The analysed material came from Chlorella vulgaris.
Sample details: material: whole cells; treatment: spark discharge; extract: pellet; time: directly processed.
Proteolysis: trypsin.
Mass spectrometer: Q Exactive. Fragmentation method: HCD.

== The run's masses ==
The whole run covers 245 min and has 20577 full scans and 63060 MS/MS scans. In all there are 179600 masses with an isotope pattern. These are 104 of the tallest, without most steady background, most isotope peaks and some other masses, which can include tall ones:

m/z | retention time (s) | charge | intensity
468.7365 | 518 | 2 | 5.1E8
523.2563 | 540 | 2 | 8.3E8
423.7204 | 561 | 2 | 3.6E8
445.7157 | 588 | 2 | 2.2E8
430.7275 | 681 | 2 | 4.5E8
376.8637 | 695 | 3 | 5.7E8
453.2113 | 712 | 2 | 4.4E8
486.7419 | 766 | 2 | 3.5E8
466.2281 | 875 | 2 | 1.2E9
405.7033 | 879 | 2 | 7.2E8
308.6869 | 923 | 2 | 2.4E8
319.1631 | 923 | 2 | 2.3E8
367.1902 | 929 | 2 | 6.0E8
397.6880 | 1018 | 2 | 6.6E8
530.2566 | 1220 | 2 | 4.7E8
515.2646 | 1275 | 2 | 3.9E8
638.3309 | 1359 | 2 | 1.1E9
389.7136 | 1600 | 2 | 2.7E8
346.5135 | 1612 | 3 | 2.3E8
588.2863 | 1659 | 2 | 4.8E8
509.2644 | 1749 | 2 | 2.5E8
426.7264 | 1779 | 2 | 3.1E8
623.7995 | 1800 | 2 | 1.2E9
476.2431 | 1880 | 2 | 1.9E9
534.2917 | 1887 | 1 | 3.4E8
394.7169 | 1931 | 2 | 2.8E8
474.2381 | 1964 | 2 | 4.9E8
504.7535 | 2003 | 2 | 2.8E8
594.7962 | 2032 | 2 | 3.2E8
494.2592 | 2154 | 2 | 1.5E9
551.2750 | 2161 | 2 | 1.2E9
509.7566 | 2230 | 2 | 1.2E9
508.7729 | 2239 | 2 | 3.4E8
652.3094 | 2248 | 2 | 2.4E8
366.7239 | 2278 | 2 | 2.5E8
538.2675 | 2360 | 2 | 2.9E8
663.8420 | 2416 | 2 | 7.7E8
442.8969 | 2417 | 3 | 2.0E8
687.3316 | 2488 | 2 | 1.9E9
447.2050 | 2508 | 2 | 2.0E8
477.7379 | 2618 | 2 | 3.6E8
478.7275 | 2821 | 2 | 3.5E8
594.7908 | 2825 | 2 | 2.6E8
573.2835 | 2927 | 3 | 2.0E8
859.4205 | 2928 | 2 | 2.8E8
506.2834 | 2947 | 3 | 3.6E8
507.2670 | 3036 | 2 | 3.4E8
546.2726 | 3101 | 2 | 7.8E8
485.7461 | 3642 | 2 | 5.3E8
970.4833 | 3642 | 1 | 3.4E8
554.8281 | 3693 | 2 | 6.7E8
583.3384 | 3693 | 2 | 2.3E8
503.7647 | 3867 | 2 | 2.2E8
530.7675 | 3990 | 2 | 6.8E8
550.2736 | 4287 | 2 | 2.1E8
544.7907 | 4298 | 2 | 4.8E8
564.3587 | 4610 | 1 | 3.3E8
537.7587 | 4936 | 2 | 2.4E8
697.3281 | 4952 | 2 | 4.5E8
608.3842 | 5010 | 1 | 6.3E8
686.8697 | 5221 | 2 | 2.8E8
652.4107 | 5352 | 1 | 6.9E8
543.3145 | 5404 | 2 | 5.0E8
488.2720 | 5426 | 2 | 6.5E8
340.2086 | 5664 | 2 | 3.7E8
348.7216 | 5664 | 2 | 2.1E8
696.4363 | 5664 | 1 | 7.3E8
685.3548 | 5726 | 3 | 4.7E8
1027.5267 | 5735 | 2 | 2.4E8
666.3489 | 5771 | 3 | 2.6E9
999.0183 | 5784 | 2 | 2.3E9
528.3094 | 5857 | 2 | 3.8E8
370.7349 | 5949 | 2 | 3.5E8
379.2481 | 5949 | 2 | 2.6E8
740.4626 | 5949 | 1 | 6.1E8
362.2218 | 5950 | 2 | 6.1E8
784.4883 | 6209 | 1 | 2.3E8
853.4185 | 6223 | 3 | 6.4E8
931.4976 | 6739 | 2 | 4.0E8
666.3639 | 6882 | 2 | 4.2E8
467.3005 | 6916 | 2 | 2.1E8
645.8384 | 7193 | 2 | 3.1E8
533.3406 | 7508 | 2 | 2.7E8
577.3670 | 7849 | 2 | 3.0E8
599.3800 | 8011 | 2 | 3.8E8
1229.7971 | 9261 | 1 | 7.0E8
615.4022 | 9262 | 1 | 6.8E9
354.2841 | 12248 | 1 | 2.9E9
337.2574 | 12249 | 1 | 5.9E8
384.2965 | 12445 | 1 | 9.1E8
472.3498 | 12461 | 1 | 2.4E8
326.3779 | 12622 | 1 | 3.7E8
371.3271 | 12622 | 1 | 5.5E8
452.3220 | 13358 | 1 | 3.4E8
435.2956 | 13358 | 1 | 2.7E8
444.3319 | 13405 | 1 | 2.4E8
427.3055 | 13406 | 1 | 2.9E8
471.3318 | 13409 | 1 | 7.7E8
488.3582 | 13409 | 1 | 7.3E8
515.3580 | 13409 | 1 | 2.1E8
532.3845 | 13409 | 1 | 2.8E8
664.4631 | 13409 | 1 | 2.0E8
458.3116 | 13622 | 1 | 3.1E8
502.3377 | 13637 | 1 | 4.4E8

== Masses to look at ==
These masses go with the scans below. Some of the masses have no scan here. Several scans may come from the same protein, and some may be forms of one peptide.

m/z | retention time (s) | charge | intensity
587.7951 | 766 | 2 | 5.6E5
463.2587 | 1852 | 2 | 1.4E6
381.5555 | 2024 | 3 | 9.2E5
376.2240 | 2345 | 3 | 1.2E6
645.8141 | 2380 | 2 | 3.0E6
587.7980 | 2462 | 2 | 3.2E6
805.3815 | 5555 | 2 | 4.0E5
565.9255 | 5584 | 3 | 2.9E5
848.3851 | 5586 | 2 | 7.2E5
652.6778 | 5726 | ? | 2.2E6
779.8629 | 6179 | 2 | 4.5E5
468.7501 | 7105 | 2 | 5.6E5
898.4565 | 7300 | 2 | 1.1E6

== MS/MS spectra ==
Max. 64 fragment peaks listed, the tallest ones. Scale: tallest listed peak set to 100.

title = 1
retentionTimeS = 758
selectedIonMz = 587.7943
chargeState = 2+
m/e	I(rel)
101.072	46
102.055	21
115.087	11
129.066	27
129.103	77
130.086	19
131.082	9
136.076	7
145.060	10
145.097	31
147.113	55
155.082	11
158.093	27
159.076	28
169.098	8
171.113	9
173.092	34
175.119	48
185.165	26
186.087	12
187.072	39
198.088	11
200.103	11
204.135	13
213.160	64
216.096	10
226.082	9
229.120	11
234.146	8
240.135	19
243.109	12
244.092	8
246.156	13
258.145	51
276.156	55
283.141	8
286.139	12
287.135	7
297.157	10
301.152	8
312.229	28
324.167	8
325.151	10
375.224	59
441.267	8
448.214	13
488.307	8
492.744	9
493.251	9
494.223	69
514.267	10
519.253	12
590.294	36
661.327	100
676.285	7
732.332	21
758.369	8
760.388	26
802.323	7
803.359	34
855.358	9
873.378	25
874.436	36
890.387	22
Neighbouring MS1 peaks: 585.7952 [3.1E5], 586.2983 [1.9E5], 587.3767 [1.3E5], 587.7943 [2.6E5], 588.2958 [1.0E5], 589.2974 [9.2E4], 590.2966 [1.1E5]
Top candidate: TAQNVAAASGER - very strong
From: DFDF domain-containing protein (D9Q98_009921, A0A9D4TFR9)
Annotation:
ion	m/z
y1	175.12
y4	448.21
y5	519.25
y6	590.29
y7	661.33
y8	760.39
y9	874.44
b2	173.09
b3	301.15
b5	514.27
y1-NH3	158.09
y2-NH3	287.14
y10-H2O++	492.74
b2-H2O	155.08
b3-H2O	283.14
a2	145.10
int(ASG-H2O)	198.09
int(ASG)	216.10
immonium Q	101.07
immonium E	102.06
y10-H2O++ M+1	493.25

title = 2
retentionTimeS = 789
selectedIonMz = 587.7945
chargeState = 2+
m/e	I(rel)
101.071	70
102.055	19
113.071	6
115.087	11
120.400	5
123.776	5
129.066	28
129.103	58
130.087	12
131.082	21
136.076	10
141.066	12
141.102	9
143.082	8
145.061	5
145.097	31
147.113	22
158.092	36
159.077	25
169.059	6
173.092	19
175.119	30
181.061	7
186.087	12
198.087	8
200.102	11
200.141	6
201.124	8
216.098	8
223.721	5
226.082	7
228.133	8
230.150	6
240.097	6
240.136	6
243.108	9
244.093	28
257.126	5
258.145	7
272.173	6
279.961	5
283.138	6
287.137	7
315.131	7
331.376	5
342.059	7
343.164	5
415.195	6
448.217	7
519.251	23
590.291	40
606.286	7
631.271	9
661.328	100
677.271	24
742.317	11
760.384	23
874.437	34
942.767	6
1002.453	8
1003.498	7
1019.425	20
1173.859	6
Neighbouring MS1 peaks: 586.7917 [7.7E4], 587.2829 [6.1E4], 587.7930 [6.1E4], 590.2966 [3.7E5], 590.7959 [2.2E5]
Same precursor as scan 1. The peaks in common include that scan's b2, y1, y4, y5, y6, y7, y8 and y9.
Top candidate: TAQNVAAASGER - very strong
From: DFDF domain-containing protein (D9Q98_009921, A0A9D4TFR9)
Annotation:
ion	m/z
y1	175.12
y4	448.22
y5	519.25
y6	590.29
y7	661.33
y8	760.38
y9	874.44
b2	173.09
b4	415.20
y1-NH3	158.09
y2-NH3	287.14
b3-H2O	283.14
a2	145.10
int(ASG-H2O)	198.09
int(ASG)	216.10
immonium Q	101.07
immonium E	102.06

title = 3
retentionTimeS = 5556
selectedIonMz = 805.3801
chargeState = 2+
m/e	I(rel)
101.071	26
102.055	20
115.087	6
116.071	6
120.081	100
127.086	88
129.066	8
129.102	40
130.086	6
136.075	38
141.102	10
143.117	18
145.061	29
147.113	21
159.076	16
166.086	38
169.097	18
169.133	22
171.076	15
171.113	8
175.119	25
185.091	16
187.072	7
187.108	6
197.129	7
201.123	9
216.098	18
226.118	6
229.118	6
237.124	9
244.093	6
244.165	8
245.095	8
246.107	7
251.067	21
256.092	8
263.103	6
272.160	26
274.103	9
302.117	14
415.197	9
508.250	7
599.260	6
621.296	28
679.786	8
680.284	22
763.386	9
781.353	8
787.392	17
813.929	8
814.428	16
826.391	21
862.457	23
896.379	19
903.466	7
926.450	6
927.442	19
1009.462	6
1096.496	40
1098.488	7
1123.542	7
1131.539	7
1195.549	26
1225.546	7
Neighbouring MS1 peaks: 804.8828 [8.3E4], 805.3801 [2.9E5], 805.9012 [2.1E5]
Top candidate: GPM[+15.9949]IVSIDASDDAFR - very strong
From: Uncharacterized protein (D9Q98_006714, A0A9D4TKQ5)
Annotation:
ion	m/z
y1	175.12
y4	508.25
y7	781.35
y8	896.38
y9	1009.46
y10	1096.50
y11	1195.55
b3	302.12
b4	415.20
a2	127.09
int(DAS-H2O)	256.09
int(DAS)	274.10
immonium F	120.08

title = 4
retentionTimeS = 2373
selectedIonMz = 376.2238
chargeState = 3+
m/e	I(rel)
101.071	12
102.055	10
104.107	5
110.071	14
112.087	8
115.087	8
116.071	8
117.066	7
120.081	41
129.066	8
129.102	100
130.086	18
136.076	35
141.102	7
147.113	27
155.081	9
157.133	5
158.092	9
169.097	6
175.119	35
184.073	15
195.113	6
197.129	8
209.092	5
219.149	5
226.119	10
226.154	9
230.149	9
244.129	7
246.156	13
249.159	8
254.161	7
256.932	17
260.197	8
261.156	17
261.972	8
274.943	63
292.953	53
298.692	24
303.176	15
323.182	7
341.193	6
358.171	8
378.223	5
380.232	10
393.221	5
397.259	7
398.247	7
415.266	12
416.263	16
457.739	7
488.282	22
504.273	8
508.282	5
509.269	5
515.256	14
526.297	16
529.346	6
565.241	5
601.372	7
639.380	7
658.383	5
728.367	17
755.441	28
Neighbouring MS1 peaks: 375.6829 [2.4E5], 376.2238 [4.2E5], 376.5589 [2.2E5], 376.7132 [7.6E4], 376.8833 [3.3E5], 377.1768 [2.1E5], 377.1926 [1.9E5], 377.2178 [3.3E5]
Top candidate: KPATQLINNK - very strong
From: Apple domain-containing protein (D9Q98_010174, A0A9D4YWG0)
Annotation:
ion	m/z
y1	147.11
y2	261.16
y4	488.28
y5	601.37
b2	226.15
b5	526.30
b6	639.38
y1-H2O	129.10
y1-NH3	130.09
y2-NH3	244.13
y3-NH3	358.17
b4-H2O	380.23
b5-H2O	508.28
b5-NH3	509.27
immonium Q	101.07

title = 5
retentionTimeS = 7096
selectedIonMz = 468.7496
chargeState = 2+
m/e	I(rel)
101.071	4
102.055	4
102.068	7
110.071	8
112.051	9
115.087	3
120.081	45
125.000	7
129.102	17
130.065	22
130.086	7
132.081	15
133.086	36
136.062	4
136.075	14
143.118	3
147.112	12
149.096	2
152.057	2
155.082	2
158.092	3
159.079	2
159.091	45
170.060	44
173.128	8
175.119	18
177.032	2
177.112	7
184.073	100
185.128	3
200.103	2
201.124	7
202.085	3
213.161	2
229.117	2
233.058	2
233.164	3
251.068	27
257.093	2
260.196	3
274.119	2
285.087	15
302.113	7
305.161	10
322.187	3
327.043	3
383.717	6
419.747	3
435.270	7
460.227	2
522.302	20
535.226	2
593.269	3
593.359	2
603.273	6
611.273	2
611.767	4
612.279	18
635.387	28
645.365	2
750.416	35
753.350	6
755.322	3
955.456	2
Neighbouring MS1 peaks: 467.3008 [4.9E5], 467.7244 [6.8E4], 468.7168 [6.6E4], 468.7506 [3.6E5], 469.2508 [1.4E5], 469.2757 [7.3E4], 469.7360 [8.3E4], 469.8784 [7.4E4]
Top candidate: WDLSLFR - very strong
From: Uncharacterized protein (D9Q98_002567, A0A9D4TTK8)
Annotation:
ion	m/z
y1	175.12
y2	322.19
y3	435.27
y4	522.30
y5	635.39
y6	750.42
b2	302.11
y1-NH3	158.09
y2-NH3	305.16
a2	274.12
immonium F	120.08
immonium W	159.09

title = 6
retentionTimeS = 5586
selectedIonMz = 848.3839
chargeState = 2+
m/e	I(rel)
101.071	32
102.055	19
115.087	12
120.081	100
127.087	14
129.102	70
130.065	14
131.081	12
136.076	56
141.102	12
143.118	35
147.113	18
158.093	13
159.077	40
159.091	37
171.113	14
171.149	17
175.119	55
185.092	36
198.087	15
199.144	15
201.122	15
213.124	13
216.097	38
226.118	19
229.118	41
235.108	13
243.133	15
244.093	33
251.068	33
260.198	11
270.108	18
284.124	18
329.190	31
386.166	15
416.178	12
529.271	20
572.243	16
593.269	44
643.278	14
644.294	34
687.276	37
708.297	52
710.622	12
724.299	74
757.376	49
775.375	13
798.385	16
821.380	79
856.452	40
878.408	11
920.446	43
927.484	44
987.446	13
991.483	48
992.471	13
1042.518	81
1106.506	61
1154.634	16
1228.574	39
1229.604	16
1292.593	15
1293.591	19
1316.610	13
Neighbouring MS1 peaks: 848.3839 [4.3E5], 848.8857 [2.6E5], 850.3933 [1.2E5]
Top candidate: TGGTSWDAVIDAEM[+15.9949]AR - very strong
From: Uncharacterized protein (D9Q98_002567, A0A9D4TTK8)
Annotation:
ion	m/z
y1	175.12
y5	593.27
y6	708.30
y7	821.38
y8	920.45
y9	991.48
y10	1106.51
y11	1292.59
b2	159.08
b3	216.10
y1-NH3	158.09
y3-CH4SO	329.19
y5-CH4SO	529.27
y6-CH4SO	644.29
y7-CH4SO	757.38
y8-CH4SO	856.45
y9-CH4SO	927.48
y10-CH4SO	1042.52
b3-H2O	198.09
b5-H2O	386.17
b6-H2O	572.24
b7-H2O	687.28
a2	131.08
immonium E	102.06
immonium W	159.09
y11 M+1	1293.59

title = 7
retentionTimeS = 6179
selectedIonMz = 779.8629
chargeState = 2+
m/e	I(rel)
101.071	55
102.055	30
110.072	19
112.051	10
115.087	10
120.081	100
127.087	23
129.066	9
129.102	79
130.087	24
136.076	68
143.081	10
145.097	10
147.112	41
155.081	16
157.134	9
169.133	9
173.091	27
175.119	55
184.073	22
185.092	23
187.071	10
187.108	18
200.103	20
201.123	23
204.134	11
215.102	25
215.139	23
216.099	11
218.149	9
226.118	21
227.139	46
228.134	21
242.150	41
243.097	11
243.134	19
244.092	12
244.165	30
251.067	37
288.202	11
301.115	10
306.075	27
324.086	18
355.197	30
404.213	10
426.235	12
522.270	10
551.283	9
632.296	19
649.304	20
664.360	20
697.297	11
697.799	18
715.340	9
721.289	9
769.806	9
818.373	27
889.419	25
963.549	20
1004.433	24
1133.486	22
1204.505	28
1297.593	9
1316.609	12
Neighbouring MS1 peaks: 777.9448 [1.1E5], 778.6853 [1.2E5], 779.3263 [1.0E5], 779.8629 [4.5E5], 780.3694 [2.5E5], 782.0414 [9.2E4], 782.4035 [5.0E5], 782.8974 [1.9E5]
Top candidate: [+42.0106]-ALQAEDAWQEAER - very strong
From: Uncharacterized protein (D9Q98_005674, A0A9D4TME1)
Annotation:
ion	m/z
y1	175.12
y5	632.30
y6	818.37
y7	889.42
y8	1004.43
y9	1133.49
y10	1204.51
b2	227.14
b3	355.20
b4	426.24
immonium Q	101.07
immonium E	102.06

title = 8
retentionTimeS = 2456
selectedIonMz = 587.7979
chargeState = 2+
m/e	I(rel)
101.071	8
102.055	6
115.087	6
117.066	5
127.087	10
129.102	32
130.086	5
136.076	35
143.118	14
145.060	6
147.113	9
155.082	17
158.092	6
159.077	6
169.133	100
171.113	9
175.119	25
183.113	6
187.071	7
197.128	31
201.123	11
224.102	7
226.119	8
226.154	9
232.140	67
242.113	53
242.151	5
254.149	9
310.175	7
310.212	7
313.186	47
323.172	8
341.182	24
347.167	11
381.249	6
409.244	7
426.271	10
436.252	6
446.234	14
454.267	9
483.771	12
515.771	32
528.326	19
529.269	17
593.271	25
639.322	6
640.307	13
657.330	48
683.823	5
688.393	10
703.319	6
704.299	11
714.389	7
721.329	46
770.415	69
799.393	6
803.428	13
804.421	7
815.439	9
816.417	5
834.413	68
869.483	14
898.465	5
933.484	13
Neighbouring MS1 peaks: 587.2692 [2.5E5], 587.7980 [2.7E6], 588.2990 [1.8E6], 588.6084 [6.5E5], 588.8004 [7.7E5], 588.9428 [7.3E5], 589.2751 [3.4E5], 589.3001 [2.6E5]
Top candidate: SGPVLQM[+15.9949]VDGR - very strong
From: Uncharacterized protein (D9Q98_002567, A0A9D4TTK8)
Annotation:
ion	m/z
y1	175.12
y2	232.14
y3	347.17
y4	446.23
y5	593.27
y6	721.33
y7	834.41
y8	933.48
y9++	515.77
b2	145.06
b3	242.11
b4	341.18
b5	454.27
y1-NH3	158.09
y5-CH4SO	529.27
y6-CH4SO	657.33
y6-H2O	703.32
y6-NH3	704.30
y7-CH4SO	770.42
y8-CH4SO	869.48
y9-CH4SO++	483.77
b3-H2O	224.10
b4-H2O	323.17
b5-H2O	436.25
a2	117.07
a4	313.19
a5	426.27
int(GPV)	254.15
int(PVL)	310.21
immonium Q	101.07

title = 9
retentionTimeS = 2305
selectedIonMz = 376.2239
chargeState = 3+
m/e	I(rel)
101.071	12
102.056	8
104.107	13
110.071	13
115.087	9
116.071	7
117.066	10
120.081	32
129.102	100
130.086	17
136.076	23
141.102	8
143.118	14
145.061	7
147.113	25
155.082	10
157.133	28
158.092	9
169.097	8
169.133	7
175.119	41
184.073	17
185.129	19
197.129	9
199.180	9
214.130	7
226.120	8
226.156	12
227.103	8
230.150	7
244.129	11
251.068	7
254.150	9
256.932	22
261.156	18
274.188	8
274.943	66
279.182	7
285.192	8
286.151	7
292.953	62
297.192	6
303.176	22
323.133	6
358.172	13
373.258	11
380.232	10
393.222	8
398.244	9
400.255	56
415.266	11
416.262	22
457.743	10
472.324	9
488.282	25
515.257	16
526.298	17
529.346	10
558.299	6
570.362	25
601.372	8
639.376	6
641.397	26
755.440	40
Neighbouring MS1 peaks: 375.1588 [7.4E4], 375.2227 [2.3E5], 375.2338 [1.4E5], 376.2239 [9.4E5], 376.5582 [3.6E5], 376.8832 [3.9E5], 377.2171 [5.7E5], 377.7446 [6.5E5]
Same precursor as scan 4. The peaks in common include that scan's b2, b5, b6, y1, y2, y4 and y5.
Top candidate: KPATQLINNK - very strong
From: Apple domain-containing protein (D9Q98_010174, A0A9D4YWG0)
Annotation:
ion	m/z
y1	147.11
y2	261.16
y4	488.28
y5	601.37
b2	226.16
b3	297.19
b4	398.24
b5	526.30
b6	639.38
y1-H2O	129.10
y1-NH3	130.09
y2-NH3	244.13
y3-NH3	358.17
b3-H2O	279.18
b4-H2O	380.23
immonium Q	101.07

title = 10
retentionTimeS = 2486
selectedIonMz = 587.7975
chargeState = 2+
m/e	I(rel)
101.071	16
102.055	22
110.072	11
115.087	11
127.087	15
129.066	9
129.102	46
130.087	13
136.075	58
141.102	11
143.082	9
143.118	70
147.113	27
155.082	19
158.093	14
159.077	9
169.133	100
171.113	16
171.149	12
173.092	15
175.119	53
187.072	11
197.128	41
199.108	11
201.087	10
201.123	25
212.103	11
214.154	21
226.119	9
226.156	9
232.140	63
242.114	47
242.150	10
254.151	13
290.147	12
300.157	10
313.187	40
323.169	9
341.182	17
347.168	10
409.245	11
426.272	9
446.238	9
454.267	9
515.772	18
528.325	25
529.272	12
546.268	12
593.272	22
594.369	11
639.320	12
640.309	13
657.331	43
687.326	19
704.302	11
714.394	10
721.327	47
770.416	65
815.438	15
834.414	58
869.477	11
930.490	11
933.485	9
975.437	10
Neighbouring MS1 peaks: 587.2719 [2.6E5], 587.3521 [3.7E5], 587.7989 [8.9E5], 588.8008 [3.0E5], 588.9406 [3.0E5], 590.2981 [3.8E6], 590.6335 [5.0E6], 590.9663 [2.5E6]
The same precursor as scan 8. The peaks in common include that scan's y2, y3, y4, y5, y6, y7, y8 and y9++.
Top candidate: SGPVLQM[+15.9949]VDGR - very strong
From: Uncharacterized protein (D9Q98_002567, A0A9D4TTK8)
Annotation:
ion	m/z
y1	175.12
y2	232.14
y3	347.17
y4	446.24
y5	593.27
y6	721.33
y7	834.41
y8	933.49
y9++	515.77
b3	242.11
b4	341.18
b5	454.27
y1-NH3	158.09
y5-CH4SO	529.27
y6-CH4SO	657.33
y6-NH3	704.30
y7-CH4SO	770.42
b4-H2O	323.17
a4	313.19
a5	426.27
int(GPV)	254.15
immonium Q	101.07

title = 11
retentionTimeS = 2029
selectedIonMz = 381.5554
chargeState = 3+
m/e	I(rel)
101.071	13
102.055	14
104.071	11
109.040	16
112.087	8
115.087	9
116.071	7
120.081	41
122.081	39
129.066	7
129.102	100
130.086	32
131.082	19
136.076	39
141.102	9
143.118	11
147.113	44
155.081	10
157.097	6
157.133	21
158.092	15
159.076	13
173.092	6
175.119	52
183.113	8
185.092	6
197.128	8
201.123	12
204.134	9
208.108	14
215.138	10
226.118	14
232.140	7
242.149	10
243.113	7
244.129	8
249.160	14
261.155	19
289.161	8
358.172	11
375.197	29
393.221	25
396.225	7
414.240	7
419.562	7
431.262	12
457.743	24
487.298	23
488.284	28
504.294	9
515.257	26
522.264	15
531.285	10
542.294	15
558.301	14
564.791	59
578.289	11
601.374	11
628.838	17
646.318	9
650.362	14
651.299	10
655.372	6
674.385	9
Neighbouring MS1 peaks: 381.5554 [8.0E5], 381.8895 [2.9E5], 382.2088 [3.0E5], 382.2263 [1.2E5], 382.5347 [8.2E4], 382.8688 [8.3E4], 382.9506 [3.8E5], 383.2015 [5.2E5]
Compared with scan 9, the neutral mass is about 15.99 Da heavier. Shared peaks include scan 9's y1, y2, y4 and y5. Shifted by that mass: scan 9's b2 to 242.15, b4 to 414.24, b5 to 542.29, b6 to 655.37.
Top candidate: KP[+15.9949]ATQLINNK - moderate
From: Apple domain-containing protein (D9Q98_010174, A0A9D4YWG0), if the peptide is right
Annotation:
ion	m/z
y1	147.11
y2	261.16
y2++	131.08
y3	375.20
y4	488.28
y5	601.37
b2	242.15
b3++	157.10
b4	414.24
b5	542.29
b6	655.37
y1-H2O	129.10
y1-NH3	130.09
y2-NH3	244.13
y3-NH3	358.17
b4-H2O	396.23
immonium Q	101.07

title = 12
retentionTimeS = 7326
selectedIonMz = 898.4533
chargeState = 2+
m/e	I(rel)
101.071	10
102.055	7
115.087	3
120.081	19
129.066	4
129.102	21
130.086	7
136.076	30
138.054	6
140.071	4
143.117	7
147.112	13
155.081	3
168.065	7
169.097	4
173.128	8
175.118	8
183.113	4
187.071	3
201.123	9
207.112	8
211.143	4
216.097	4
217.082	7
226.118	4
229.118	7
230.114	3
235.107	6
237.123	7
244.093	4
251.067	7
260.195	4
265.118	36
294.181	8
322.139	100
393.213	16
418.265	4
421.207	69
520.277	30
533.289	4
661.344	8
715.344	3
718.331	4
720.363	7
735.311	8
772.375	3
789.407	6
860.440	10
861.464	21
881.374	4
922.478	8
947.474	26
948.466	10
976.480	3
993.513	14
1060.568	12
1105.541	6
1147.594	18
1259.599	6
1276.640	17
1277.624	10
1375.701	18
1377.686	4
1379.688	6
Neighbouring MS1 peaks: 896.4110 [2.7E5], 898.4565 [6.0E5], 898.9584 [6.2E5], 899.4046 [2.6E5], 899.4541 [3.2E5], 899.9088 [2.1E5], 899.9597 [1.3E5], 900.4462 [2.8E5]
Top candidate: LSSEGDTLAEEVSFLAK - strong
From: Uncharacterized protein (D9Q98_005674, A0A9D4TME1)
Annotation:
ion	m/z
y1	147.11
y8	922.48
y9	993.51
y13	1379.69
b2	201.12
y1-H2O	129.10
y1-NH3	130.09
y9-NH3	976.48
b2-H2O	183.11
a2	173.13
immonium E	102.06
immonium F	120.08

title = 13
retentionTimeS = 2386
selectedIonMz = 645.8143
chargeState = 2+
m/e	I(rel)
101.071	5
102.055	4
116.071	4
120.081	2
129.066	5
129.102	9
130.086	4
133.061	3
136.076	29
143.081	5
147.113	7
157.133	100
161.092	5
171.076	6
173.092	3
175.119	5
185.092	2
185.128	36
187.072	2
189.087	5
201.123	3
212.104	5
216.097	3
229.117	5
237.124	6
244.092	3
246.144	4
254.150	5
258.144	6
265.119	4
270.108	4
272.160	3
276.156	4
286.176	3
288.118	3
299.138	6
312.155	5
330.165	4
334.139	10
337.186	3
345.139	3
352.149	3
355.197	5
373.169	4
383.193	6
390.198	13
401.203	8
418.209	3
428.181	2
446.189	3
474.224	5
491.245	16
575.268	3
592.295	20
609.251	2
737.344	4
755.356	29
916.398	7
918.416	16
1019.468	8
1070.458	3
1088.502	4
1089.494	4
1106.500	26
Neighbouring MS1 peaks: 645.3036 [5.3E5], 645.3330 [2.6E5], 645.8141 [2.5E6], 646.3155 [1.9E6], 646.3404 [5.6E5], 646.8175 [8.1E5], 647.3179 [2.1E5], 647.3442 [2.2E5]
Top candidate: AISTYYTTNEK - very strong
From: Apple domain-containing protein (D9Q98_010174, A0A9D4YWG0)
Annotation:
ion	m/z
y1	147.11
y2	276.16
y3	390.20
y4	491.25
y5	592.30
y6	755.36
y7	918.42
y8	1019.47
y9	1106.50
b2	185.13
b3	272.16
y1-H2O	129.10
y1-NH3	130.09
y2-H2O	258.14
y3-NH3	373.17
y4-NH3	474.22
y5-NH3	575.27
y6-H2O	737.34
b3-H2O	254.15
b4-H2O	355.20
a2	157.13
int(ST-CO)	161.09
int(ST-H2O)	171.08
int(ST)	189.09
int(IS)	201.12
int(TN)	216.10
int(TY-CO)	237.12
int(NE)	244.09
int(TY)	265.12
int(STY-H2O)	334.14
int(TNE)	345.14
int(STY)	352.15
int(TYY)	428.18
int(TTNE)	446.19
immonium E	102.06
immonium Y	136.08

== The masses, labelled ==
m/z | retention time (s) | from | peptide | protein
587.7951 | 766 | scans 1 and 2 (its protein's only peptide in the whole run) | TAQNVAAASGER | DFDF domain-containing protein (A0A9D4TFR9) (rests on one peptide)
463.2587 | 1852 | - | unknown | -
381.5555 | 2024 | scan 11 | KP[+15.9949]ATQLINNK (uncertain) | Apple domain-containing protein (A0A9D4YWG0), if the peptide is right
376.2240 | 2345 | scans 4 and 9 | KPATQLINNK | Apple domain-containing protein (A0A9D4YWG0)
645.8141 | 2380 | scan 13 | AISTYYTTNEK | Apple domain-containing protein (A0A9D4YWG0)
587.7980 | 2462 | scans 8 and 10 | SGPVLQM[+15.9949]VDGR | Uncharacterized protein (A0A9D4TTK8)
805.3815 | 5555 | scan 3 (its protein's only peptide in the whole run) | GPM[+15.9949]IVSIDASDDAFR | Uncharacterized protein (A0A9D4TKQ5) (rests on one peptide)
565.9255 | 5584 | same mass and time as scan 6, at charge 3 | TGGTSWDAVIDAEM[+15.9949]AR | Uncharacterized protein (A0A9D4TTK8)
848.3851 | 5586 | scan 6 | TGGTSWDAVIDAEM[+15.9949]AR | Uncharacterized protein (A0A9D4TTK8)
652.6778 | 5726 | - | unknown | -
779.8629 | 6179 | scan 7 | [+42.0106]-ALQAEDAWQEAER | Uncharacterized protein (A0A9D4TME1)
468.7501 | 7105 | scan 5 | WDLSLFR | Uncharacterized protein (A0A9D4TTK8)
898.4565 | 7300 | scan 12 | LSSEGDTLAEEVSFLAK | Uncharacterized protein (A0A9D4TME1)

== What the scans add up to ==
- Scans 4, 9 and 13: 2 peptides of Apple domain-containing protein (D9Q98_010174, A0A9D4YWG0). These scans cover residues 103-113 and 251-260 of its 545 residues. Scan 11 may belong here too.
- Scans 5, 6, 8 and 10: 3 peptides of Uncharacterized protein (D9Q98_002567, A0A9D4TTK8). These scans cover residues 82-92, 103-109 and 113-128 of its 252 residues.
- Scans 7 and 12: 2 peptides of Uncharacterized protein (D9Q98_005674, A0A9D4TME1). These scans cover residues 2-14 and 33-49 of its 398 residues.